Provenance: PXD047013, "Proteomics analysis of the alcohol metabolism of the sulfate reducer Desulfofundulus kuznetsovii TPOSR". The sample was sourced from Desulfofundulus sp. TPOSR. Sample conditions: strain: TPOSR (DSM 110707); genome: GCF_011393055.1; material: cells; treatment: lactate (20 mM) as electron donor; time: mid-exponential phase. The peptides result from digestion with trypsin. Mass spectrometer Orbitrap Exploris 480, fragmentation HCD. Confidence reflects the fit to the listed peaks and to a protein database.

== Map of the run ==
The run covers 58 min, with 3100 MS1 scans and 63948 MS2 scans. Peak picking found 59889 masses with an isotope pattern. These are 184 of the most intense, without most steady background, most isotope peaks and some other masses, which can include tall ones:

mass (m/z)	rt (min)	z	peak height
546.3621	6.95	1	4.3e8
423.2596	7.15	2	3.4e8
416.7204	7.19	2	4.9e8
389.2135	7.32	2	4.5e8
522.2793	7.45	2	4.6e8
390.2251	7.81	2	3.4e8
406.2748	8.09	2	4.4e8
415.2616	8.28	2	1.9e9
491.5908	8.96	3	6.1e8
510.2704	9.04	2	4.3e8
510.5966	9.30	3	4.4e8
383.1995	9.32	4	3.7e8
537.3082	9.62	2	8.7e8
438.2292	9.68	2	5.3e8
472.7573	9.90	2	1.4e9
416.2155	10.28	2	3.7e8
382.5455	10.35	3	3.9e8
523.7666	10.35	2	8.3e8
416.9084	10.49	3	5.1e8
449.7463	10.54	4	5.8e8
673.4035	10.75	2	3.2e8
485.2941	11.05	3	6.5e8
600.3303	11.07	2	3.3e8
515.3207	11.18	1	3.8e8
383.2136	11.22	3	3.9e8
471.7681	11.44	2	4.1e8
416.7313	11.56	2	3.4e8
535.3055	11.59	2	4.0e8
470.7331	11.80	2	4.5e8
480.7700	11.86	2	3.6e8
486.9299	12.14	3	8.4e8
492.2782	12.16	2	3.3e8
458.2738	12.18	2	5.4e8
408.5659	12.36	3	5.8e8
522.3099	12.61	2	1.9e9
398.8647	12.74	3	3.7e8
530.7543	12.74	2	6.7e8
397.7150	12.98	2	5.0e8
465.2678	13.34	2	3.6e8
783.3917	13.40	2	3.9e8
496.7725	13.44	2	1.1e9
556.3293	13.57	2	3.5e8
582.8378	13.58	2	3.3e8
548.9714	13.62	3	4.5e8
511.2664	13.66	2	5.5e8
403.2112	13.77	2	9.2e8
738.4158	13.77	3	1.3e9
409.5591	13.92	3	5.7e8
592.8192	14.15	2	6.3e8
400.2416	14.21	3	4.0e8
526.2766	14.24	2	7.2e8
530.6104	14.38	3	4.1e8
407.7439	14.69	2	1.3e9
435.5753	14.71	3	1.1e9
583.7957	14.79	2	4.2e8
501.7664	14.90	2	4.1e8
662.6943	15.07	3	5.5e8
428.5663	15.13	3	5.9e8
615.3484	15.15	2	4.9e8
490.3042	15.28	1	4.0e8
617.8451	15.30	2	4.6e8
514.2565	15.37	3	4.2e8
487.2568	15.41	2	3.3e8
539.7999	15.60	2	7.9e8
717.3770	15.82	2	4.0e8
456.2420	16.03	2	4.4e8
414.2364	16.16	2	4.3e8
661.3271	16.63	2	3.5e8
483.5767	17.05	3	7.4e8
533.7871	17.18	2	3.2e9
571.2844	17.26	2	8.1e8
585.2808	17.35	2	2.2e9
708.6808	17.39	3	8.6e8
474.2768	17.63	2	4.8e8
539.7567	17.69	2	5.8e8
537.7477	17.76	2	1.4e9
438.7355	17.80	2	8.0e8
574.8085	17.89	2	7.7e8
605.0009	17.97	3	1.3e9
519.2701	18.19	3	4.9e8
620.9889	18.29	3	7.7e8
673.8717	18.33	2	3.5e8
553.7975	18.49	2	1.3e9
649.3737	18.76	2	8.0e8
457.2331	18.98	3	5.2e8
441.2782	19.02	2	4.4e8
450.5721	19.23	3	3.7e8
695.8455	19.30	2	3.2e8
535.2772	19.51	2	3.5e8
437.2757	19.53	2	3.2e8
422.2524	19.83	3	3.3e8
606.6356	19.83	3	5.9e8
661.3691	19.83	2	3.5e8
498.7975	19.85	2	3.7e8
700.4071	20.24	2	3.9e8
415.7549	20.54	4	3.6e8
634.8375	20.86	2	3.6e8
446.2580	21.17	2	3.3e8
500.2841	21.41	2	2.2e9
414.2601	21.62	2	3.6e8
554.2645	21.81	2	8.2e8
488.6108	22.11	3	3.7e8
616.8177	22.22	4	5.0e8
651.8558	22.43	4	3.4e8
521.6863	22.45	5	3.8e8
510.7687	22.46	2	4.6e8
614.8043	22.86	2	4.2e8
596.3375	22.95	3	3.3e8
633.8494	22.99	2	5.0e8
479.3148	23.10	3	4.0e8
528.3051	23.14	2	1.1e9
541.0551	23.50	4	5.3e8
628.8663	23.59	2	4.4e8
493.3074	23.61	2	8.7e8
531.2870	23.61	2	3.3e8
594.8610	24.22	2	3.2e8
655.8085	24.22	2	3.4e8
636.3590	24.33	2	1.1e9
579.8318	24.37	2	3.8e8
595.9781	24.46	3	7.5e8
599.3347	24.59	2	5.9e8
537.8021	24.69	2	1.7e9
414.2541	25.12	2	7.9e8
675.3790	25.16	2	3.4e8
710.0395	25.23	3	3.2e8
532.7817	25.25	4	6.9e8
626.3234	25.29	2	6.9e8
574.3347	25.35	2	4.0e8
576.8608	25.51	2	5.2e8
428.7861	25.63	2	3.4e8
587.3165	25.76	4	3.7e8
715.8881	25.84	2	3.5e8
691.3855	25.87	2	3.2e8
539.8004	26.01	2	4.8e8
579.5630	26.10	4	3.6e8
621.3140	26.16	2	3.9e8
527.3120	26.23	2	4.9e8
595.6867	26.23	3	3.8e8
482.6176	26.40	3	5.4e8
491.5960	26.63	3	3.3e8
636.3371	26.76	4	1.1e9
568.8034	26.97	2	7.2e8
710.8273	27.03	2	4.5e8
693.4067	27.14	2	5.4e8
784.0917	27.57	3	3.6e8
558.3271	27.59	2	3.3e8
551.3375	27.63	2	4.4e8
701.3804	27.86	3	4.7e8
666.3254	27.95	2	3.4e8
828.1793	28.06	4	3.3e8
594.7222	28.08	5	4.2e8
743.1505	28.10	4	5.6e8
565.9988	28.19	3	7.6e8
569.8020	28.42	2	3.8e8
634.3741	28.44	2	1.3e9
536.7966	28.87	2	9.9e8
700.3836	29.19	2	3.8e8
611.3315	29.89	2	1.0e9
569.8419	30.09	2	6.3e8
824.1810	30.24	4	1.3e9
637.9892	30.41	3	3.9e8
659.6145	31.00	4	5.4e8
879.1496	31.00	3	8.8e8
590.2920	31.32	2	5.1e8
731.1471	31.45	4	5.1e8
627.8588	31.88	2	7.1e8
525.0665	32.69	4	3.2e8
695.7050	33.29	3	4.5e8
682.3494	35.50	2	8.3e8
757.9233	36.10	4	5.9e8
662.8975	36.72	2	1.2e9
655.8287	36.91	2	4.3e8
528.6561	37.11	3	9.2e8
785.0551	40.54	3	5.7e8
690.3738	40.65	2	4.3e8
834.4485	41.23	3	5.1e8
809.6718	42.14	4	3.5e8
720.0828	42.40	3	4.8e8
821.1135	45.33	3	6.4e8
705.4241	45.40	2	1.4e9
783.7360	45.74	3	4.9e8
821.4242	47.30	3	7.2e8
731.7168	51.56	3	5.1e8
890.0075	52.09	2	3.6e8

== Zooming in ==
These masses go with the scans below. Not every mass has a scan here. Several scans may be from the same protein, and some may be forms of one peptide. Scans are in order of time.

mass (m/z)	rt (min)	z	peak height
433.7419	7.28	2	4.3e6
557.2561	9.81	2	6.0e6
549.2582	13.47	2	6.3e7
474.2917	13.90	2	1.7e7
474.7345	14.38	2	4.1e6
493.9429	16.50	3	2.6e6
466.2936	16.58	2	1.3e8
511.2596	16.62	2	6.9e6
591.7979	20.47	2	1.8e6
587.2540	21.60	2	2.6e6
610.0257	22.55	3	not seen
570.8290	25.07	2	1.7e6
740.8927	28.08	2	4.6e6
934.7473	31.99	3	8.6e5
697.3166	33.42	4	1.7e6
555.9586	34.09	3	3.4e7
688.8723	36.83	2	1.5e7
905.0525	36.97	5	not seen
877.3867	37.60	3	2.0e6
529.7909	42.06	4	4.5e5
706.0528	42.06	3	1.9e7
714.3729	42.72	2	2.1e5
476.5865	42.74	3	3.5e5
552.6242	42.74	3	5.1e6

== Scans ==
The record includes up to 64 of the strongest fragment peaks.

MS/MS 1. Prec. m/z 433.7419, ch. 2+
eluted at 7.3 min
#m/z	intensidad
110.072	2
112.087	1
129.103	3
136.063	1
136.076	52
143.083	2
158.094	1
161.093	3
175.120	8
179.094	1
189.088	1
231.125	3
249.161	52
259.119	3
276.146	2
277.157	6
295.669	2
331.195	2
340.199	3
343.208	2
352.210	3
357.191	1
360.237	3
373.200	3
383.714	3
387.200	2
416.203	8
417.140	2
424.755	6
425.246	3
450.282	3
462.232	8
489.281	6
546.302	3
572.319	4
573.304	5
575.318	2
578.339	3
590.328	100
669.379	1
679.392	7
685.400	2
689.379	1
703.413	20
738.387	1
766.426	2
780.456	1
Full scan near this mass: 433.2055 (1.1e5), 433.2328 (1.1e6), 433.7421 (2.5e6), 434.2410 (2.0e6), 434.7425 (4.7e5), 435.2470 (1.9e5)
Best candidate: YITERGK [confident, 98%]
From: Small ribosomal subunit protein bS18 (rpsR, A0A1M6D4E3, Desulfofundulus thermosubterraneus)
Identified fragments:
| m/z | ion |
|---|---|
| 112.087 | immonium R-NH3 |
| 129.103 | y1-H2O |
| 136.076 | immonium Y |
| 249.161 | a2 |
| 277.157 | b2 |
| 295.669 | y5++ |
| 343.208 | y3-NH3 |
| 352.210 | y6++ |
| 360.237 | y3 |
| 387.200 | int(TER) |
| 489.281 | y4 |
| 572.319 | y5-H2O |
| 573.304 | y5-NH3 |
| 590.328 | y5 |
| 685.400 | y6-H2O |
| 703.413 | y6 |

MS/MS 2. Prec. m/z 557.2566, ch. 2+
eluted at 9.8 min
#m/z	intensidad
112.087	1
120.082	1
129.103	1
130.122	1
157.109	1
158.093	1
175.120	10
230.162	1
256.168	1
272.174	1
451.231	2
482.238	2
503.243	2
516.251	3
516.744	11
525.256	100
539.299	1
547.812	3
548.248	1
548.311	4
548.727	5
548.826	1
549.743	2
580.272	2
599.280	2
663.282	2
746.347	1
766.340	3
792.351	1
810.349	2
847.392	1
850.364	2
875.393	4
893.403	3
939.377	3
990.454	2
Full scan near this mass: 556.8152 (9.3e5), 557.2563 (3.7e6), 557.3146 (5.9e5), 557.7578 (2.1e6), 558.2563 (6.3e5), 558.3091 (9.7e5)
Best candidate: RTM(+15.99)EEFER [probable, 90%]
From: Fe-S oxidoreductase (SAMN02745219_02671, A0A1M6JQL7, Desulfofundulus thermosubterraneus)
Identified fragments:
| m/z | ion |
|---|---|
| 112.087 | immonium R-NH3 |
| 120.082 | immonium F |
| 157.109 | y1-H2O |
| 158.093 | y1-NH3 |
| 175.120 | y1 |
| 230.162 | a2 |
| 451.231 | y3 |
| 525.256 | p-CH4SO++ |
| 548.248 | p-H2O++ |
| 580.272 | y4 |
| 599.280 | b5-CH4SO |
| 663.282 | b5 |
| 746.347 | b6-CH4SO |
| 792.351 | y6-CH4SO |
| 810.349 | b6 |
| 875.393 | b7-CH4SO |
| 893.403 | y7-CH4SO |
| 939.377 | b7 |

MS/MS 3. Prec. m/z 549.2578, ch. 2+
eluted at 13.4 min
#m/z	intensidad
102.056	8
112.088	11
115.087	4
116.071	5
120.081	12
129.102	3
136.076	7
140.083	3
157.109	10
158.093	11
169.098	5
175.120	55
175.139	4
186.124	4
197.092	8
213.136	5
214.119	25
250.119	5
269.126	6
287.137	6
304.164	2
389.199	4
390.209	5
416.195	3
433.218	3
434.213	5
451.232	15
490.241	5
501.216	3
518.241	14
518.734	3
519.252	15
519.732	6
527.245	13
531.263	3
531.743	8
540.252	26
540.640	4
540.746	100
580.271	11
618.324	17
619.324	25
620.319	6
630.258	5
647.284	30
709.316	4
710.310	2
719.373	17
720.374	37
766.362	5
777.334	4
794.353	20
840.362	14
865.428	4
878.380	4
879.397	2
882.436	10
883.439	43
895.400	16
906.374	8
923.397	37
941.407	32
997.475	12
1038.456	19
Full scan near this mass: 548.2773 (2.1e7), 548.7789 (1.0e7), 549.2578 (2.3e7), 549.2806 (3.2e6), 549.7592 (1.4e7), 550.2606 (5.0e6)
Relative to scan 2, this peptide measures about 16.00 Da lighter. Shared peaks include scan 2's y1, y3 and y4. Moved by the same mass: scan 2's b5 to 647.284, b6 to 794.353, b7 to 923.397.
Best candidate: RTMEEFER [confident, 99%]
From: Fe-S oxidoreductase (SAMN02745219_02671, A0A1M6JQL7, Desulfofundulus thermosubterraneus)
Identified fragments:
| m/z | ion |
|---|---|
| 102.056 | immonium E |
| 112.088 | immonium R-NH3 |
| 120.081 | immonium F |
| 157.109 | y1-H2O |
| 158.093 | y1-NH3 |
| 175.120 | y1 |
| 287.137 | y2-NH3 |
| 304.164 | y2 |
| 389.199 | b3 |
| 433.218 | y3-H2O |
| 451.232 | y3 |
| 501.216 | b4-NH3 |
| 518.241 | b4 |
| 540.252 | p-H2O++ |
| 540.746 | p-NH3++ |
| 580.271 | y4 |
| 630.258 | b5-NH3 |
| 647.284 | b5 |
| 709.316 | y5 |
| 766.362 | a6 |
| 777.334 | b6-NH3 |
| 794.353 | b6 |
| 840.362 | y6 |
| 895.400 | a7 |
| 906.374 | b7-NH3 |
| 923.397 | b7 |
| 941.407 | y7 |
Another precursor seems to contribute: VNYTVENTR (2+, m/z 548.28): b2 214.119, y3 390.209, y4 519.252, y5 618.324, y6 719.373, y7 882.436

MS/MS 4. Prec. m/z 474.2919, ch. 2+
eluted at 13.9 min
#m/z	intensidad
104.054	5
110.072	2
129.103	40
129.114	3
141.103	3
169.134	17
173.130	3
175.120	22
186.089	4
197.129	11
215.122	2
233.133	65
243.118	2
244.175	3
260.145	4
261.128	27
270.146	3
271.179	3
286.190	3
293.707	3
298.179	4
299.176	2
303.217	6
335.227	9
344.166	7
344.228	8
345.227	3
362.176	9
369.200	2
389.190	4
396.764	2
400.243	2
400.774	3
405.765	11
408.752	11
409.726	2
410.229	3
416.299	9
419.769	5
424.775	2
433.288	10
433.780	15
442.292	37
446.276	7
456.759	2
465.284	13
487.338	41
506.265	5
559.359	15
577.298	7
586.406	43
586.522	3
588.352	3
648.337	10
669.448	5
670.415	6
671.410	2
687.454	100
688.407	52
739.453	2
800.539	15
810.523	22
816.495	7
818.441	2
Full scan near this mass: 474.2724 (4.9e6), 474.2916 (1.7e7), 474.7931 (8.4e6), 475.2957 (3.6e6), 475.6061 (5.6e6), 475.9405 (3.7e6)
Best candidate: M(+15.99)LTVAIKR [confident, 99%]
From: Small ribosomal subunit protein bS18 (rpsR, A0A1M6D4E3, Desulfofundulus thermosubterraneus)
Identified fragments:
| m/z | ion |
|---|---|
| 104.054 | immonium M |
| 129.114 | immonium R |
| 175.120 | y1 |
| 197.129 | b2-CH4SO |
| 233.133 | a2 |
| 243.118 | b2-H2O |
| 244.175 | y4++ |
| 261.128 | b2 |
| 286.190 | y2-NH3 |
| 293.707 | y5++ |
| 298.179 | b3-CH4SO |
| 303.217 | y2 |
| 335.227 | y6-H2O++ |
| 344.166 | b3-H2O |
| 344.228 | y6++ |
| 362.176 | b3 |
| 400.774 | y7++ |
| 416.299 | y3 |
| 442.292 | p-CH4SO++ |
| 465.284 | p-H2O++ |
| 487.338 | y4 |
| 586.406 | y5 |
| 669.448 | y6-H2O |
| 687.454 | y6 |
| 800.539 | y7 |

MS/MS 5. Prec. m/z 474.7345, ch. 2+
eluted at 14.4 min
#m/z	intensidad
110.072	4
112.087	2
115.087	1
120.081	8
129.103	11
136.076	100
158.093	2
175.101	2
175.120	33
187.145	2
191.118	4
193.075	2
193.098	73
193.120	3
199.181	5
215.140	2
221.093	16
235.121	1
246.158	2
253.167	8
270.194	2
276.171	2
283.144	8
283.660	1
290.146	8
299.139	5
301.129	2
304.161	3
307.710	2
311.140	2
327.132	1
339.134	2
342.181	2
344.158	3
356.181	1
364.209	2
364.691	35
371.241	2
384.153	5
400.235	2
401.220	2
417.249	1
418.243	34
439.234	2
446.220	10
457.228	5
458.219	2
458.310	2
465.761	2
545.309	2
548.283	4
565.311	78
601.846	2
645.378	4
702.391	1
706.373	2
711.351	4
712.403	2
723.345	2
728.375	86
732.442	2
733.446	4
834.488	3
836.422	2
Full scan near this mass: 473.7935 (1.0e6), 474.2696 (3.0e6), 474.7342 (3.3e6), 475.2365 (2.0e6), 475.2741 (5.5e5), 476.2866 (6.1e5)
Best candidate: GYYFKDR [confident, 99%]
From: Protein GrpE (grpE, A0A1M6AB82, Desulfofundulus thermosubterraneus)
Identified fragments:
| m/z | ion |
|---|---|
| 112.087 | immonium R-NH3 |
| 120.081 | immonium F |
| 136.076 | immonium Y |
| 158.093 | y1-NH3 |
| 175.120 | y1 |
| 193.098 | a2 |
| 221.093 | b2 |
| 276.171 | int(FK) |
| 283.144 | int(YF-CO) |
| 290.146 | y2 |
| 311.140 | int(YF) |
| 356.181 | y5-NH3++ |
| 364.691 | y5++ |
| 384.153 | b3 |
| 400.235 | y3-H2O |
| 401.220 | y3-NH3 |
| 418.243 | y3 |
| 439.234 | int(YFK) |
| 446.220 | y6++ |
| 548.283 | y4-NH3 |
| 565.311 | y4 |
| 711.351 | y5-NH3 |
| 728.375 | y5 |

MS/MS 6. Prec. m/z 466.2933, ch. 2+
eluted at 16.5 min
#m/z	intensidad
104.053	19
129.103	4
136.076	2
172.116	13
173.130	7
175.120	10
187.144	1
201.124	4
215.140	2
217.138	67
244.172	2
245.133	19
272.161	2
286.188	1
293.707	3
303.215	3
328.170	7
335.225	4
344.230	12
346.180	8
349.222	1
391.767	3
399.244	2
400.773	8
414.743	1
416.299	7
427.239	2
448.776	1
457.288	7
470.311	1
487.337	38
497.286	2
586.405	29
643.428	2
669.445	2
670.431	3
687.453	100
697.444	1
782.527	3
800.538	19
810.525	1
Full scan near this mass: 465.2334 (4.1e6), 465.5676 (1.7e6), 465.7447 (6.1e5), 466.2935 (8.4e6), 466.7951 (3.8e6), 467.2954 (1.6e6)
Compared with scan 4, the neutral mass is about 16.00 Da lighter. Recurring here: that scan's y4, y4++, y5, y5++, y6, y6++, y7 and y7++. Moved by the same mass: that scan's b2 to 245.133, b3 to 346.180.
Best candidate: MLTVAIKR [confident, 99%]
From: Small ribosomal subunit protein bS18 (rpsR, A0A1M6D4E3, Desulfofundulus thermosubterraneus)
Identified fragments:
| m/z | ion |
|---|---|
| 104.053 | immonium M |
| 173.130 | int(TV-CO) |
| 175.120 | y1 |
| 187.144 | int(LT-CO) |
| 201.124 | int(TV) |
| 215.140 | int(LT) |
| 217.138 | a2 |
| 244.172 | y4++ |
| 245.133 | b2 |
| 272.161 | int(TVA) |
| 286.188 | y2-NH3 |
| 293.707 | y5++ |
| 303.215 | y2 |
| 328.170 | b3-H2O |
| 335.225 | y6-H2O++ |
| 344.230 | y6++ |
| 346.180 | b3 |
| 391.767 | y7-H2O++ |
| 400.773 | y7++ |
| 416.299 | y3 |
| 427.239 | b4-H2O |
| 457.288 | p-H2O++ |
| 470.311 | y4-NH3 |
| 487.337 | y4 |
| 586.405 | y5 |
| 669.445 | y6-H2O |
| 670.431 | y6-NH3 |
| 687.453 | y6 |
| 782.527 | y7-H2O |
| 800.538 | y7 |

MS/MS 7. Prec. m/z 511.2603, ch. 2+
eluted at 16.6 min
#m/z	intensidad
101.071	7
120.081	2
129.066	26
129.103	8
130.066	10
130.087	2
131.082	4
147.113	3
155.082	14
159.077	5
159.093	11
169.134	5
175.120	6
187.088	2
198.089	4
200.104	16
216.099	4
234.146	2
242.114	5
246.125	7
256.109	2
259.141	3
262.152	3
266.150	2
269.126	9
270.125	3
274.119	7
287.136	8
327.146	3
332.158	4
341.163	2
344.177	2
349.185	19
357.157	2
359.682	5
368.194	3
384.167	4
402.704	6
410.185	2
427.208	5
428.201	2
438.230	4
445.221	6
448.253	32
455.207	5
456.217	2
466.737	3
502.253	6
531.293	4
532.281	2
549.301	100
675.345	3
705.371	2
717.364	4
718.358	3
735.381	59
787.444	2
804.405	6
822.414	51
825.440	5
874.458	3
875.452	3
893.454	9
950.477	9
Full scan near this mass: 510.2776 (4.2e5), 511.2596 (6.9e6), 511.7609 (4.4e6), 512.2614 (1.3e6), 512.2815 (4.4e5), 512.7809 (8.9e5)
Best candidate: AGASWTVSSR [confident, 99%]
From: Fe-S oxidoreductase (SAMN02745219_02671, A0A1M6JQL7, Desulfofundulus thermosubterraneus)
Identified fragments:
| m/z | ion |
|---|---|
| 101.071 | a2 |
| 129.066 | b2 |
| 131.082 | int(AS-CO) |
| 159.077 | int(AS) |
| 159.093 | immonium W |
| 175.120 | y1 |
| 198.089 | int(GAS-H2O) |
| 200.104 | b3 |
| 216.099 | int(GAS) |
| 246.125 | int(SW-CO) |
| 256.109 | int(SW-H2O) |
| 259.141 | a4 |
| 262.152 | y2 |
| 266.150 | y5-H2O++ |
| 269.126 | b4-H2O |
| 274.119 | int(SW) |
| 287.136 | b4 |
| 332.158 | y3-NH3 |
| 349.185 | y3 |
| 359.682 | y6-NH3++ |
| 368.194 | y6++ |
| 402.704 | y7-H2O++ |
| 448.253 | y4 |
| 455.207 | b5-H2O |
| 466.737 | y9-H2O++ |
| 502.253 | p-H2O++ |
| 531.293 | y5-H2O |
| 549.301 | y5 |
| 717.364 | y6-H2O |
| 718.358 | y6-NH3 |
| 735.381 | y6 |
| 804.405 | y7-H2O |
| 822.414 | y7 |
| 893.454 | y8 |
| 950.477 | y9 |

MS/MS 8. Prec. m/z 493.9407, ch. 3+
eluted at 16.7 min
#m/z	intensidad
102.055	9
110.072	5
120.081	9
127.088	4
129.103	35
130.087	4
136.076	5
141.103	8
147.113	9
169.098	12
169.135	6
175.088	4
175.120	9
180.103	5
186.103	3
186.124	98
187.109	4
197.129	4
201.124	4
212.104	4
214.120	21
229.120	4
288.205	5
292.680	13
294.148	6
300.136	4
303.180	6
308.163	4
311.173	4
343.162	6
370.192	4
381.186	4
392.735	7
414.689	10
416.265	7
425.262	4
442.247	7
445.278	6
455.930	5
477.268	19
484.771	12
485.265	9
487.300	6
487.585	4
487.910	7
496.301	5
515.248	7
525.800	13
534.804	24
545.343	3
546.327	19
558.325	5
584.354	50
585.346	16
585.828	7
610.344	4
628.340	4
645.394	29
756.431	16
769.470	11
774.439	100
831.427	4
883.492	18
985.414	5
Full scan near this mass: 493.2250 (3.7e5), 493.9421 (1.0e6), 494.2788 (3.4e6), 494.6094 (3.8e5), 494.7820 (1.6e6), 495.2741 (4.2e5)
Best candidate: no confident match

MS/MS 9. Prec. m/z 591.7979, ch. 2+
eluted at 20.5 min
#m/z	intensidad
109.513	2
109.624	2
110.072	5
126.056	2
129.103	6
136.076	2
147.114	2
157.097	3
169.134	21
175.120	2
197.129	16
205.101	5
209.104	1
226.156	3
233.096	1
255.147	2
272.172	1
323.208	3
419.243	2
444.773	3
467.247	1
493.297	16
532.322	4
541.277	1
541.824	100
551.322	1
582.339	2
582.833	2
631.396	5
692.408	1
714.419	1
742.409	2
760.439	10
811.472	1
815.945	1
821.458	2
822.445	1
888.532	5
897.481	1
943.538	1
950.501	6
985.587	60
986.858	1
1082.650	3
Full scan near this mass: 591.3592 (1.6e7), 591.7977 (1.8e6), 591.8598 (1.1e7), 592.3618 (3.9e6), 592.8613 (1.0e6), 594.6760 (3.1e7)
Best candidate: TMEEFERLK [probable, 90%]
From: Fe-S oxidoreductase (SAMN02745219_02671, A0A1M6JQL7, Desulfofundulus thermosubterraneus)
Identified fragments:
| m/z | ion |
|---|---|
| 129.103 | y1-H2O |
| 147.114 | y1 |
| 205.101 | a2 |
| 233.096 | b2 |
| 467.247 | y7-NH3++ |
| 541.277 | y8++ |
| 692.408 | y5 |
| 821.458 | y6 |
| 950.501 | y7 |
Another precursor seems to contribute: VPPKEVLFPR (2+, m/z 591.36): y1 175.120, b2 197.129, y2 272.172, y3 419.243, b5 551.322, y5 631.396, y6 760.439, y7 888.532, y8 985.587

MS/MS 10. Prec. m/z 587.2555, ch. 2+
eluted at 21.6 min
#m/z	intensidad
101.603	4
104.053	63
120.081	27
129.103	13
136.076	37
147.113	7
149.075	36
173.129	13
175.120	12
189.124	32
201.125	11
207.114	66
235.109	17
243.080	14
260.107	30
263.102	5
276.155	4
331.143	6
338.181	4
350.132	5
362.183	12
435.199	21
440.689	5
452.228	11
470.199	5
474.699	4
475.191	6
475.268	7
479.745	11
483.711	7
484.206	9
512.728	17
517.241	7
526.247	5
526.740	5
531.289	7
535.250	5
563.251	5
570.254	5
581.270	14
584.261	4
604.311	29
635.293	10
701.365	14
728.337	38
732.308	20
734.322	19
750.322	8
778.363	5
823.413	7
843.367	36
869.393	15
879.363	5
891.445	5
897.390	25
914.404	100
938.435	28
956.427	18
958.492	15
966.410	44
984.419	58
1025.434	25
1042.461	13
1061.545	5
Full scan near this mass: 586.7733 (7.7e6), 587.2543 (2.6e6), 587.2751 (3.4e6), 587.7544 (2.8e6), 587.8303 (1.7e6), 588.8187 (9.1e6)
Best candidate: MQADFENYR [confident, 99%]
From: Protein GrpE (grpE, A0A1M6AB82, Desulfofundulus thermosubterraneus)
Identified fragments:
| m/z | ion |
|---|---|
| 104.053 | immonium M |
| 120.081 | immonium F |
| 136.076 | immonium Y |
| 175.120 | y1 |
| 235.109 | int(DF-CO) |
| 243.080 | b2-NH3 |
| 260.107 | b2 |
| 263.102 | int(DF) |
| 331.143 | b3 |
| 338.181 | y2 |
| 435.199 | y3-NH3 |
| 452.228 | y3 |
| 512.728 | y8-H2O++ |
| 581.270 | y4 |
| 728.337 | y5 |
| 843.367 | y6 |
| 914.404 | y7 |
| 1025.434 | y8-NH3 |
| 1042.461 | y8 |

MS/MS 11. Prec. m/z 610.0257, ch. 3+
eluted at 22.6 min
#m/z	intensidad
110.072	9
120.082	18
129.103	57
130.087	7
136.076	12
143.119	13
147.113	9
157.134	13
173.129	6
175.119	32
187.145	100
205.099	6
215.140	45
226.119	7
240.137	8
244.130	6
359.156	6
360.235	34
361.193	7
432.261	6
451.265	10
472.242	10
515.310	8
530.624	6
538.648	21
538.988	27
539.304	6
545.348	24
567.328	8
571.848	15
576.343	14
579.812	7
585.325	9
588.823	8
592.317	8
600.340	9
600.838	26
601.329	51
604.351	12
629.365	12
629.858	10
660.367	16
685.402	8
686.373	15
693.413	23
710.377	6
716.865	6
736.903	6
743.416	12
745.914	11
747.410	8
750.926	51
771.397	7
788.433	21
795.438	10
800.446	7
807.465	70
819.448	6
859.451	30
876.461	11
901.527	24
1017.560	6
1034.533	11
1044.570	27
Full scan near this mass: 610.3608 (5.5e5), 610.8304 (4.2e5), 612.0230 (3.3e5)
Best candidate: TLIDKDLKLQDLREK [confident, 99%]
From: Helix-turn-helix domain-containing protein (GFC01_05905, A0A6N7IQD2, Desulfofundulus thermobenzoicus)
Identified fragments:
| m/z | ion |
|---|---|
| 129.103 | y1-H2O |
| 130.087 | y1-NH3 |
| 147.113 | y1 |
| 187.145 | a2 |
| 215.140 | b2 |
| 244.130 | int(DK) |
| 359.156 | int(DKD) |
| 432.261 | y3 |
| 451.265 | y7++ |
| 472.242 | int(IDKD) |
| 515.310 | y8++ |
| 538.648 | y13+++ |
| 545.348 | y4 |
| 571.848 | y9++ |
| 576.343 | b10-NH3++ |
| 604.351 | p-NH3+++ |
| 629.365 | y10++ |
| 660.367 | y5 |
| 686.373 | b6 |
| 693.413 | y11++ |
| 750.926 | y12++ |
| 771.397 | y6-NH3 |
| 788.433 | y6 |
| 807.465 | y13++ |
| 901.527 | y7 |

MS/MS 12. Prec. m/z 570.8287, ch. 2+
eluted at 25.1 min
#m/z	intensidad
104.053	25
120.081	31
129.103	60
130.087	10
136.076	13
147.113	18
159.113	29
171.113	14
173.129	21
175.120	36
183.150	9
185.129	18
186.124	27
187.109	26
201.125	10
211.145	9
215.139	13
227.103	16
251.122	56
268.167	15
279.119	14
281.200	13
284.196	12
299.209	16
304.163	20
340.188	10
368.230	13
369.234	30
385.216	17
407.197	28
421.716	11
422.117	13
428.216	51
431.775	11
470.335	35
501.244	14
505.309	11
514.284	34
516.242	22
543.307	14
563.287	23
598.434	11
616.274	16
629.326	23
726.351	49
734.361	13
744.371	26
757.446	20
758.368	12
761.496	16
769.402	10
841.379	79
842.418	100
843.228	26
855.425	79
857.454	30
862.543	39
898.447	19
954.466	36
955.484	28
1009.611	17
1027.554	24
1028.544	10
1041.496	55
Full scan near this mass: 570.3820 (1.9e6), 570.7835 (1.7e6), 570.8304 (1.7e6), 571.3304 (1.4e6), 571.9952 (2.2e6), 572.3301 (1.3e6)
Best candidate: MFTYKPLLK [probable, 95%]
From: Helix-turn-helix domain-containing protein (GFC01_05905, A0A6N7IQD2, Desulfofundulus thermobenzoicus)
Identified fragments:
| m/z | ion |
|---|---|
| 104.053 | immonium M |
| 120.081 | immonium F |
| 129.103 | y1-H2O |
| 130.087 | y1-NH3 |
| 136.076 | immonium Y |
| 147.113 | y1 |
| 251.122 | a2 |
| 279.119 | b2 |
| 431.775 | y7++ |
| 470.335 | y4 |
| 505.309 | y8++ |
| 598.434 | y5 |
| 761.496 | y6 |
| 862.543 | y7 |
| 1009.611 | y8 |

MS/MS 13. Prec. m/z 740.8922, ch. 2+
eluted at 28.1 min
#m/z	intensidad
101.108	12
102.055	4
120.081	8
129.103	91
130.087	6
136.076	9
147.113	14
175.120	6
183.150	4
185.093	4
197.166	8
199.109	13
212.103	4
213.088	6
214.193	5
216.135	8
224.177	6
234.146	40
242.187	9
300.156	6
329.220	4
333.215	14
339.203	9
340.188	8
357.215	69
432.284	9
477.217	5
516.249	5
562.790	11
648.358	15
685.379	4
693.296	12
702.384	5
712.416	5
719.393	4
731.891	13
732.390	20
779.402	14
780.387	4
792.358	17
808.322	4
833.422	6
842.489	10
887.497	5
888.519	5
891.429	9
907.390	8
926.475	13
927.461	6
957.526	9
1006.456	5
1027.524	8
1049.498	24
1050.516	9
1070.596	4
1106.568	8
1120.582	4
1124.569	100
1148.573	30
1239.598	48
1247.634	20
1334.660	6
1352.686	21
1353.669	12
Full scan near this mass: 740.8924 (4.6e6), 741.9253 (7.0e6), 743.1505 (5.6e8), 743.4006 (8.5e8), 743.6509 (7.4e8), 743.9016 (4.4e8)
Best candidate: KLDPTFMSEVVSK [confident, 99%]
From: Fe-S oxidoreductase (SAMN02745219_02671, A0A1M6JQL7, Desulfofundulus thermosubterraneus)
Identified fragments:
| m/z | ion |
|---|---|
| 101.108 | a1 |
| 102.055 | immonium E |
| 120.081 | immonium F |
| 129.103 | y1-H2O |
| 130.087 | y1-NH3 |
| 147.113 | y1 |
| 185.093 | int(DP-CO) |
| 199.109 | int(PT) |
| 213.088 | int(DP) |
| 214.193 | a2 |
| 216.135 | y2-H2O |
| 224.177 | b2-H2O |
| 234.146 | y2 |
| 242.187 | b2 |
| 329.220 | a3 |
| 333.215 | y3 |
| 339.203 | b3-H2O |
| 340.188 | b3-NH3 |
| 357.215 | b3 |
| 432.284 | y4 |
| 477.217 | int(PTFM) |
| 516.249 | b9-H2O++ |
| 562.790 | y10++ |
| 648.358 | y6 |
| 693.296 | int(PTFMSE) |
| 702.384 | b6 |
| 731.891 | p-H2O++ |
| 732.390 | p-H2O++ isotope |
| 779.402 | y7 |
| 833.422 | b7 |
| 926.475 | y8 |
| 1027.524 | y9 |
| 1049.498 | b9 |
| 1106.568 | y10-H2O |
| 1120.582 | a10 |
| 1124.569 | y10 |
| 1148.573 | b10 |
| 1239.598 | y11 |
| 1247.634 | b11 |
| 1334.660 | b12 |
| 1352.686 | y12 |

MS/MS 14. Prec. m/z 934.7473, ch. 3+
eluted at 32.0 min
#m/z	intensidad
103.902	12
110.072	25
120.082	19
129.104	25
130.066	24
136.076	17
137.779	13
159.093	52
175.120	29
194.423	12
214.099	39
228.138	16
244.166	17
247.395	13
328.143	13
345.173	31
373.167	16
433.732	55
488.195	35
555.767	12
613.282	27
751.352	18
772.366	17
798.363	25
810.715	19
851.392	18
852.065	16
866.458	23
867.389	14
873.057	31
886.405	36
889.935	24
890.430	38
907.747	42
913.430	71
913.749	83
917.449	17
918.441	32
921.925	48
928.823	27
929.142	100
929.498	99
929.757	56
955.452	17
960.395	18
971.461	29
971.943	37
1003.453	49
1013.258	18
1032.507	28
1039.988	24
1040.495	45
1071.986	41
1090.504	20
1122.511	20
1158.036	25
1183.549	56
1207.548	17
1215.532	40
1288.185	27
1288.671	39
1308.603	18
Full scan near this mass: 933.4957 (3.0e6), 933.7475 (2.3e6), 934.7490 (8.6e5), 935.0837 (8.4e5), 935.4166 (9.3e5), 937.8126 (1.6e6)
Best candidate: WWDATHYALFNGDDEDSTTM(+15.99)VRR [confident, 99%]
From: Fe-S oxidoreductase (SAMN02745219_02671, A0A1M6JQL7, Desulfofundulus thermosubterraneus)
Identified fragments:
| m/z | ion |
|---|---|
| 110.072 | immonium H |
| 120.082 | immonium F |
| 136.076 | immonium Y |
| 159.093 | immonium W |
| 175.120 | y1 |
| 345.173 | a2 |
| 373.167 | b2 |
| 433.732 | y7++ |
| 488.195 | b3 |
| 555.767 | y9++ |
| 613.282 | y10++ |
| 866.458 | y7 |
| 886.405 | y15++ |
| 921.925 | y16++ |
| 960.395 | b7 |
| 971.461 | y17-CH4SO++ |
| 1003.453 | y17++ |
| 1039.988 | y18-CH4SO++ |
| 1040.495 | y18-CH4SO++ isotope |
| 1071.986 | y18++ |
| 1090.504 | y19-CH4SO++ |
| 1122.511 | y19++ |
| 1158.036 | y20++ |
| 1183.549 | y21-CH4SO++ |
| 1207.548 | y10-H2O |
| 1215.532 | y21++ |

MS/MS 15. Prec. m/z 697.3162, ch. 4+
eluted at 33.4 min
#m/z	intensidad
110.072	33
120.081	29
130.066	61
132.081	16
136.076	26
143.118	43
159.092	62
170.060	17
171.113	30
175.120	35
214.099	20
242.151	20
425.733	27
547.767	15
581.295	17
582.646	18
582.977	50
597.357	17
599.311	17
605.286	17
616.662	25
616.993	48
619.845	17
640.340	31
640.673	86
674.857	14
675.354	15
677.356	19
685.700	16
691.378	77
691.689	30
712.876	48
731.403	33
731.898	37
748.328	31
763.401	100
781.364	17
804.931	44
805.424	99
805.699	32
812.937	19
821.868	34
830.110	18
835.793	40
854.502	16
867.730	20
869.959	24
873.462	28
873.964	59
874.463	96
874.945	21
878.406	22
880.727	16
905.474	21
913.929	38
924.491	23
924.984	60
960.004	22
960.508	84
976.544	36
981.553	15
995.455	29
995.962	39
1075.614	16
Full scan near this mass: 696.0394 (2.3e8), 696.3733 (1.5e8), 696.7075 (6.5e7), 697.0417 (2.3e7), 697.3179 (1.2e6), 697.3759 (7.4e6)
Compared with scan 14, the neutral mass is about 15.98 Da lighter. The peaks in common include that scan's y1. Moved by the same mass, divided by the ion's charge: that scan's y7++ to 425.733, y9++ to 547.767, y10++ to 605.286, y15++ to 878.406, y16++ to 913.929.
Best candidate: WWDATHYALFNGDDEDSTTMVRR [probable, 90%]
From: Fe-S oxidoreductase (SAMN02745219_02671, A0A1M6JQL7, Desulfofundulus thermosubterraneus)
Identified fragments:
| m/z | ion |
|---|---|
| 110.072 | immonium H |
| 120.081 | immonium F |
| 136.076 | immonium Y |
| 159.092 | immonium W |
| 175.120 | y1 |
| 425.733 | y7++ |
| 547.767 | y9++ |
| 605.286 | y10++ |
| 748.328 | y13++ |
| 821.868 | y14++ |
| 878.406 | y15++ |
| 913.929 | y16++ |
| 995.455 | y17++ |
| 995.962 | y17++ isotope |

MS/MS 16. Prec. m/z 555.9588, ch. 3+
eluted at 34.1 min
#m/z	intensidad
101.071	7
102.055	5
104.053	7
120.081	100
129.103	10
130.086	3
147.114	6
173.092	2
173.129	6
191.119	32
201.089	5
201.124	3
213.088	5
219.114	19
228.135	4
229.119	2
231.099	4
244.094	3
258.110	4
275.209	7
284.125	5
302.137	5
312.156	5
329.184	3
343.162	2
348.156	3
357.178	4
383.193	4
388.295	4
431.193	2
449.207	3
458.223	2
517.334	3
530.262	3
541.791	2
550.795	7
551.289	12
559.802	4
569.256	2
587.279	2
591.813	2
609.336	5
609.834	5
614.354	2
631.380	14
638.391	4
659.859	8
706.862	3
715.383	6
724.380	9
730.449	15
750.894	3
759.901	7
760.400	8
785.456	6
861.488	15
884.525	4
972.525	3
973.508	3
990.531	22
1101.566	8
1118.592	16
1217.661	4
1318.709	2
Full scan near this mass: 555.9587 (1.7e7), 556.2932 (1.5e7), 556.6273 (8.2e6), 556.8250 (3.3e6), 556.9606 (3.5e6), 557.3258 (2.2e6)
Best candidate: FAETVQEMVNELKK [confident, 99%]
From: F420-non-reducing hydrogenase iron-sulfur subunit (SAMN02745219_00996, A0A1M6DTT7, Desulfofundulus thermosubterraneus)
Identified fragments:
| m/z | ion |
|---|---|
| 101.071 | immonium Q |
| 102.055 | immonium E |
| 104.053 | immonium M |
| 120.081 | immonium F |
| 129.103 | y1-H2O |
| 130.086 | y1-NH3 |
| 147.114 | y1 |
| 173.092 | int(AE-CO) |
| 173.129 | int(TV-CO) |
| 191.119 | a2 |
| 201.089 | int(AE) |
| 201.124 | int(TV) |
| 213.088 | int(ET-H2O) |
| 219.114 | b2 |
| 228.135 | int(VQ) |
| 231.099 | int(ET) |
| 244.094 | int(NE) |
| 258.110 | int(QE) |
| 275.209 | y2 |
| 284.125 | int(AET-H2O) |
| 302.137 | int(AET) |
| 329.184 | int(TVQ) |
| 343.162 | int(VNE) |
| 348.156 | b3 |
| 357.178 | int(VQE) |
| 388.295 | y3 |
| 431.193 | b4-H2O |
| 449.207 | b4 |
| 458.223 | int(ETVQ) |
| 517.334 | y4 |
| 530.262 | b5-H2O |
| 550.795 | y9-H2O++ |
| 551.289 | y9-NH3++ |
| 559.802 | y9++ |
| 609.336 | y10++ |
| 609.834 | y10++ isotope |
| 614.354 | y5-NH3 |
| 631.380 | y5 |
| 659.859 | y11++ |
| 724.380 | y12++ |
| 730.449 | y6 |
| 750.894 | y13-H2O++ |
| 759.901 | y13++ |
| 760.400 | y13++ isotope |
| 861.488 | y7 |
| 972.525 | y8-H2O |
| 973.508 | y8-NH3 |
| 990.531 | y8 |
| 1101.566 | y9-NH3 |
| 1118.592 | y9 |
| 1217.661 | y10 |
| 1318.709 | y11 |

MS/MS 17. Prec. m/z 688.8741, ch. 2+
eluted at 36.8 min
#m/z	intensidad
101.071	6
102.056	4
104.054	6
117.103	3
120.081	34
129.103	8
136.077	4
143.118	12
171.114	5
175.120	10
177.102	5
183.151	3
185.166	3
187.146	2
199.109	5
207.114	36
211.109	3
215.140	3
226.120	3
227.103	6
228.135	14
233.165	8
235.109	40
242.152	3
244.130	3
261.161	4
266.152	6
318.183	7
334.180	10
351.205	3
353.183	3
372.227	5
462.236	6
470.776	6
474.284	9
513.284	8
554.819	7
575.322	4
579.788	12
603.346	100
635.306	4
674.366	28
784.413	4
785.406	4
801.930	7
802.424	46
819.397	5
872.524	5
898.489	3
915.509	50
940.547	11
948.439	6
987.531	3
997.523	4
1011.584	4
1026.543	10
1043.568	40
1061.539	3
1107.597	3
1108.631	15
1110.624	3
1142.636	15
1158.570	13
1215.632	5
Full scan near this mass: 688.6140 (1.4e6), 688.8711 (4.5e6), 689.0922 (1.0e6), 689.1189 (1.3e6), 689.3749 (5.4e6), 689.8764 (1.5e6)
Best candidate: SFVQLQAEWIR [confident, 99%]
From: Fe-S oxidoreductase (SAMN02745219_02671, A0A1M6JQL7, Desulfofundulus thermosubterraneus)
Identified fragments:
| m/z | ion |
|---|---|
| 101.071 | immonium Q |
| 102.056 | immonium E |
| 120.081 | immonium F |
| 175.120 | y1 |
| 207.114 | a2 |
| 228.135 | int(VQ) |
| 235.109 | b2 |
| 242.152 | int(QL) |
| 334.180 | b3 |
| 462.236 | b4 |
| 474.284 | y3 |
| 513.284 | y8-H2O++ |
| 575.322 | b5 |
| 674.366 | y5 |
| 784.413 | y6-H2O |
| 802.424 | y6 |
| 898.489 | y7-NH3 |
| 915.509 | y7 |
| 1026.543 | y8-NH3 |
| 1043.568 | y8 |
| 1142.636 | y9 |

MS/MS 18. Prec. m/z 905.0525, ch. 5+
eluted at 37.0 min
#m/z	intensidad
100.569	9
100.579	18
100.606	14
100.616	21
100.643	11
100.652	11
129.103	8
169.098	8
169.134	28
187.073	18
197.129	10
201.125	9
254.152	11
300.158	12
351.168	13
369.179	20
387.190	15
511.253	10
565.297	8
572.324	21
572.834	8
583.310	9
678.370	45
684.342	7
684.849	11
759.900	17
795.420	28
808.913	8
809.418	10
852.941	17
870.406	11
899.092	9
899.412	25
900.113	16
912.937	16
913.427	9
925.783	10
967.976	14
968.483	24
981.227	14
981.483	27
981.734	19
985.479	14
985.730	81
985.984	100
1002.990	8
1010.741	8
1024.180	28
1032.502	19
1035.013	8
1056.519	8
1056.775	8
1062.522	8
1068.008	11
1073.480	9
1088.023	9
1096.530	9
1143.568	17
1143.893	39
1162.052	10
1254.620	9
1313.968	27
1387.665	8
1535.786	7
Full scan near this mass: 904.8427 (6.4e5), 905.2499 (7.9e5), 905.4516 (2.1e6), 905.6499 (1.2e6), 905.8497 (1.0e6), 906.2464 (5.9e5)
Best candidate: EGLSPVPAVNEPFDPAKHEAIMQEETDAYPDNTVIEELR(+14.02)R [unlikely, 10%] or EGLSPVPAVNEPFDPAKHEAIMQEETDAYPDNTVIE(+14.02)ELRR [unlikely, 10%] or EGLSPVPAVNEPFDPAKHEAIMQEETDAYPDNTVIEE(+14.02)LRR [unlikely, 10%] or EGLSPVPAVNEPFDPAKHEAIMQEETDAYPD(+14.02)NTVIEELRR [unlikely, 5%] or another sequence or form [likely, 65%]
Positional isomers that this scan does not fully resolve.
From: Protein GrpE (grpE, A0A1M6AB82, Desulfofundulus thermosubterraneus), if the peptide is right
Identified fragments (first sequence):
| m/z | ion |
|---|---|
| 187.073 | b2 |
| 300.158 | b3 |
| 369.179 | b4-H2O |
| 387.190 | b4 |
| 511.253 | int(PAVNE) |
| 565.297 | b6-H2O |
| 572.324 | y9++ |
| 583.310 | b6 |
| 678.370 | y11++ |
| 759.900 | y12++ |
| 795.420 | y13++ |
| 852.941 | y14++ |
| 967.976 | y16++ |
| 968.483 | y16++ isotope |
| 1032.502 | y17++ |
| 1035.013 | b20-NH3++ |
| 1088.023 | y18-NH3++ |
| 1096.530 | y18++ |
| 1143.568 | y29+++ |
| 1143.893 | y29+++ isotope |
| 1162.052 | y19++ |

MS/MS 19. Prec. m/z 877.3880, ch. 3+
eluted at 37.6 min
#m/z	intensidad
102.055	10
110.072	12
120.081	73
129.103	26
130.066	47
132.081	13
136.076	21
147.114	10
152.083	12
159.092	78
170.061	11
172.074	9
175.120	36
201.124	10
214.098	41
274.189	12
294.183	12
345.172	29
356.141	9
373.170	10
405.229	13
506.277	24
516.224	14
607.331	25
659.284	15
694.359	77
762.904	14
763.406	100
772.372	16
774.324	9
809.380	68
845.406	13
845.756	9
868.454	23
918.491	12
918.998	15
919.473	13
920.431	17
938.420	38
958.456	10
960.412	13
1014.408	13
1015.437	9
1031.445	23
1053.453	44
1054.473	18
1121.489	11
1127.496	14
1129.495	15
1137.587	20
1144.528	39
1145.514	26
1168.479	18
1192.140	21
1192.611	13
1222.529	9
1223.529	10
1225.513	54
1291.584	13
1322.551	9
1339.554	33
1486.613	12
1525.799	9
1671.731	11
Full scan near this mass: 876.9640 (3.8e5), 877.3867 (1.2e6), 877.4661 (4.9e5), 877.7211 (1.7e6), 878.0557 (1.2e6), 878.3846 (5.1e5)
Against scan 14, the neutral mass is about 172.08 Da lighter. Shared peaks include that scan's b2, b7 and y1. Shifted by that mass, divided by the ion's charge: that scan's y21++ to 1129.495 (y20++ here).
Best candidate: WWDATHYALFNGDDEDSTTMVR [confident, 99%]
From: Fe-S oxidoreductase (SAMN02745219_02671, A0A1M6JQL7, Desulfofundulus thermosubterraneus)
Identified fragments:
| m/z | ion |
|---|---|
| 102.055 | immonium E |
| 110.072 | immonium H |
| 120.081 | immonium F |
| 136.076 | immonium Y |
| 159.092 | immonium W |
| 172.074 | int(NG) |
| 175.120 | y1 |
| 274.189 | y2 |
| 345.172 | a2 |
| 373.170 | b2 |
| 405.229 | y3 |
| 506.277 | y4 |
| 516.224 | b8++ |
| 607.331 | y5 |
| 694.359 | y6 |
| 809.380 | y7 |
| 920.431 | y8-H2O |
| 938.420 | y8 |
| 960.412 | b7 |
| 1031.445 | b8 |
| 1053.453 | y9 |
| 1129.495 | y20++ |
| 1144.528 | b9 |
| 1168.479 | y10 |
| 1222.529 | y21++ |
| 1225.513 | y11 |
| 1291.584 | b10 |
| 1339.554 | y12 |
| 1486.613 | y13 |

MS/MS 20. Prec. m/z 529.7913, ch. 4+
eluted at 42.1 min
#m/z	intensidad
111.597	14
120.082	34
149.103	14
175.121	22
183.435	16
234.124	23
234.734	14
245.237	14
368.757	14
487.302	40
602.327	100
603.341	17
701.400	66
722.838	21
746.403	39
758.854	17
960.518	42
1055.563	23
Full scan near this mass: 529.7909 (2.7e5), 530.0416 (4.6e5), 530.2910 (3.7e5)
Best candidate: NFGLRAPGFLQDVVDAQIR [probable, 90%]
From: Fe-S oxidoreductase (SAMN02745219_02671, A0A1M6JQL7, Desulfofundulus thermosubterraneus)
Identified fragments:
| m/z | ion |
|---|---|
| 120.082 | immonium F |
| 175.121 | y1 |
| 234.124 | a2 |
| 487.302 | y4 |
| 602.327 | y5 |
| 701.400 | y6 |
| 960.518 | b9 |

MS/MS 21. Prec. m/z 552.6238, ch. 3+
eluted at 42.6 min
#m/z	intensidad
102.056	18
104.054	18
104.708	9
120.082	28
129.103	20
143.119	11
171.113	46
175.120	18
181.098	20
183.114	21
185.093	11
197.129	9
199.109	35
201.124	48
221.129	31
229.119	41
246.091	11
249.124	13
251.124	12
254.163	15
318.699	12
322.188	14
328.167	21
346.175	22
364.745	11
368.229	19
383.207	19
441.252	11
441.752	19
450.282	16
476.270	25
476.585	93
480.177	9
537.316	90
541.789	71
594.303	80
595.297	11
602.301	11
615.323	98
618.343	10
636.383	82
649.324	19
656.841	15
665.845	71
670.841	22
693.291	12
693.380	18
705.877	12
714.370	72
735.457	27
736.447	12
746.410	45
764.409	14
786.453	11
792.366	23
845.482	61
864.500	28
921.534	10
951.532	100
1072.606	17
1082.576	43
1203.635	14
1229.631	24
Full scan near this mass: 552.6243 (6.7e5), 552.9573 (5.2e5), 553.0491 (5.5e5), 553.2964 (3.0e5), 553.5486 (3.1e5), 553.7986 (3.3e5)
Best candidate: LDPTFMSEVVSKFR [confident, 99%]
From: Fe-S oxidoreductase (SAMN02745219_02671, A0A1M6JQL7, Desulfofundulus thermosubterraneus)
Identified fragments:
| m/z | ion |
|---|---|
| 102.056 | immonium E |
| 104.054 | immonium M |
| 120.082 | immonium F |
| 171.113 | int(PT-CO) |
| 175.120 | y1 |
| 181.098 | int(PT-H2O) |
| 199.109 | int(PT) |
| 201.124 | a2 |
| 221.129 | int(TF-CO) |
| 229.119 | b2 |
| 249.124 | int(TF) |
| 318.699 | y5++ |
| 322.188 | y2 |
| 328.167 | int(PTF-H2O) |
| 346.175 | int(PTF) |
| 368.229 | y6++ |
| 450.282 | y3 |
| 476.270 | y8++ |
| 476.585 | y12+++ |
| 537.316 | y4 |
| 541.789 | y9++ |
| 615.323 | y10++ |
| 636.383 | y5 |
| 656.841 | y11-H2O++ |
| 665.845 | y11++ |
| 693.291 | int(PTFMSE) |
| 714.370 | y12++ |
| 735.457 | y6 |
| 792.366 | b7 |
| 864.500 | y7 |
| 951.532 | y8 |
| 1082.576 | y9 |
| 1229.631 | y10 |
Another precursor seems to contribute: RPEPNVAEIMNIVGDIEGKK (4+, m/z 553.05): b2 254.163, b3 383.207, b5 594.303, y7 746.410, b7 764.409, y8 845.482, y10 1072.606

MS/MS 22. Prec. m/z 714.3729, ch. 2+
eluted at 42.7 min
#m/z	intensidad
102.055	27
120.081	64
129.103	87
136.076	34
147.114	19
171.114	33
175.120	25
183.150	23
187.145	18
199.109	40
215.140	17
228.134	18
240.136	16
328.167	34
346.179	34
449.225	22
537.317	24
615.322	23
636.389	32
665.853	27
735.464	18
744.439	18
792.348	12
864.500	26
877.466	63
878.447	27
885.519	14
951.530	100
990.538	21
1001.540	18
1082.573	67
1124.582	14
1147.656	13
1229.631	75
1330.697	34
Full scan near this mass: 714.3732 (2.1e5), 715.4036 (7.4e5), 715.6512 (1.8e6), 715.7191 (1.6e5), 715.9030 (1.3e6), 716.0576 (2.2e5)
Compared with scan 21, the neutral mass is about 228.12 Da lighter. Recurring here: that scan's y5, y6, y7, y8, y9, y10, y10++ and y11++.
Best candidate: PTFMSEVVSKFR [confident, 99%]
From: Fe-S oxidoreductase (SAMN02745219_02671, A0A1M6JQL7, Desulfofundulus thermosubterraneus)
Identified fragments:
| m/z | ion |
|---|---|
| 102.055 | immonium E |
| 120.081 | immonium F |
| 171.114 | a2 |
| 175.120 | y1 |
| 199.109 | b2 |
| 328.167 | b3-H2O |
| 346.179 | b3 |
| 537.317 | y4 |
| 615.322 | y10++ |
| 636.389 | y5 |
| 665.853 | y11++ |
| 735.464 | y6 |
| 864.500 | y7 |
| 951.530 | y8 |
| 1082.573 | y9 |
| 1229.631 | y10 |
| 1330.697 | y11 |

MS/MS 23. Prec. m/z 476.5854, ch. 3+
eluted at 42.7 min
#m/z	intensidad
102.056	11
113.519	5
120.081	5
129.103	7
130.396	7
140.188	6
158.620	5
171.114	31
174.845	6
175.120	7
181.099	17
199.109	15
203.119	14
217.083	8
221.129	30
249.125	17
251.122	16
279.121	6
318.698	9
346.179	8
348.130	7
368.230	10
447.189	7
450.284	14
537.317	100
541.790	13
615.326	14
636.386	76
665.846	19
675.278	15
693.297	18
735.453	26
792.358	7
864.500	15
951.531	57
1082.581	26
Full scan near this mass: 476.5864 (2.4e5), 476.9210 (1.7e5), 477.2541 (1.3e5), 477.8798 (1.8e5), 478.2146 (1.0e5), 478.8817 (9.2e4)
Same neutral mass as scan 22, in a different charge state and at about the same time. Shared peaks include that scan's y4, y5, y6, y7, y8, y9, y10++ and y11++.
Best candidate: PTFMSEVVSKFR [confident, 99%]
From: Fe-S oxidoreductase (SAMN02745219_02671, A0A1M6JQL7, Desulfofundulus thermosubterraneus)
Identified fragments:
| m/z | ion |
|---|---|
| 102.056 | immonium E |
| 120.081 | immonium F |
| 171.114 | a2 |
| 175.120 | y1 |
| 181.099 | b2-H2O |
| 199.109 | b2 |
| 217.083 | int(SE) |
| 221.129 | int(TF-CO) |
| 249.125 | int(TF) |
| 318.698 | y5++ |
| 346.179 | b3 |
| 368.230 | y6++ |
| 450.284 | y3 |
| 537.317 | y4 |
| 541.790 | y9++ |
| 615.326 | y10++ |
| 636.386 | y5 |
| 665.846 | y11++ |
| 675.278 | b6-H2O |
| 693.297 | b6 |
| 735.453 | y6 |
| 792.358 | b7 |
| 864.500 | y7 |
| 951.531 | y8 |
| 1082.581 | y9 |

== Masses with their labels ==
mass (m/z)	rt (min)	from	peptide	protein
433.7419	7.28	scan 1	YITERGK	rpsR
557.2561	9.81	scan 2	RTM(+15.99)EEFER	Fe-S oxidoreductase (A0A1M6JQL7)
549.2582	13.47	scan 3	RTMEEFER	Fe-S oxidoreductase (A0A1M6JQL7)
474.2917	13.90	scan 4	M(+15.99)LTVAIKR	rpsR
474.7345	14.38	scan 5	GYYFKDR	grpE
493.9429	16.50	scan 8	unassigned	-
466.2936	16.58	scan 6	MLTVAIKR	rpsR
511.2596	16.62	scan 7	AGASWTVSSR	Fe-S oxidoreductase (A0A1M6JQL7)
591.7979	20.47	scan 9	TMEEFERLK	Fe-S oxidoreductase (A0A1M6JQL7)
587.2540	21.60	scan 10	MQADFENYR	grpE
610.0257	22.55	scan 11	TLIDKDLKLQDLREK	Helix-turn-helix domain-containing protein (A0A6N7IQD2)
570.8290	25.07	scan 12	MFTYKPLLK	Helix-turn-helix domain-containing protein (A0A6N7IQD2)
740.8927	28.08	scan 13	KLDPTFMSEVVSK	Fe-S oxidoreductase (A0A1M6JQL7)
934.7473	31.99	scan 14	WWDATHYALFNGDDEDSTTM(+15.99)VRR	Fe-S oxidoreductase (A0A1M6JQL7)
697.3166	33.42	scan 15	WWDATHYALFNGDDEDSTTMVRR	Fe-S oxidoreductase (A0A1M6JQL7)
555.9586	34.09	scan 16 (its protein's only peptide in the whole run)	FAETVQEMVNELKK	F420-non-reducing hydrogenase iron-sulfur subunit (A0A1M6DTT7) (rests on one peptide)
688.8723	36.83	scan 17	SFVQLQAEWIR	Fe-S oxidoreductase (A0A1M6JQL7)
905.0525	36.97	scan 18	EGLSPVPAVNEPFDPAKHEAIMQEETDAYPDNTVIEELR(+14.02)R (only a guess)	grpE, if the peptide is right
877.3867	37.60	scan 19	WWDATHYALFNGDDEDSTTMVR	Fe-S oxidoreductase (A0A1M6JQL7)
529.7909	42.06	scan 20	NFGLRAPGFLQDVVDAQIR	Fe-S oxidoreductase (A0A1M6JQL7)
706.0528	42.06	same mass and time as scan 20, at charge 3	NFGLRAPGFLQDVVDAQIR	Fe-S oxidoreductase (A0A1M6JQL7)
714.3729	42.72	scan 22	PTFMSEVVSKFR	Fe-S oxidoreductase (A0A1M6JQL7)
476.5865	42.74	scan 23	PTFMSEVVSKFR	Fe-S oxidoreductase (A0A1M6JQL7)
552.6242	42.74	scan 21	LDPTFMSEVVSKFR	Fe-S oxidoreductase (A0A1M6JQL7)

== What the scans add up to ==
- Scans 1, 4 and 6: 2 peptides of Small ribosomal subunit protein bS18 (rpsR, A0A1M6D4E3, Desulfofundulus thermosubterraneus). These scans cover residues 36-42 and 58-65 of its 77 residues.
- Scans 2, 3, 7, 9, 13, 14, 15, 17, 19, 20, 21, 22 and 23: 10 peptides of Fe-S oxidoreductase (SAMN02745219_02671, A0A1M6JQL7, Desulfofundulus thermosubterraneus). These scans cover residues 8-22, 106-124, 193-234 and 267-277 of its 417 residues.
- Scans 5 and 10: 2 peptides of Protein GrpE (grpE, A0A1M6AB82, Desulfofundulus thermosubterraneus). These scans cover residues 85-93 and 194-200 of its 244 residues. Scan 18 may belong here too.
- Scans 11 and 12: 2 peptides of Helix-turn-helix domain-containing protein (GFC01_05905, A0A6N7IQD2, Desulfofundulus thermobenzoicus). These scans cover residues 1-24 of its 68 residues.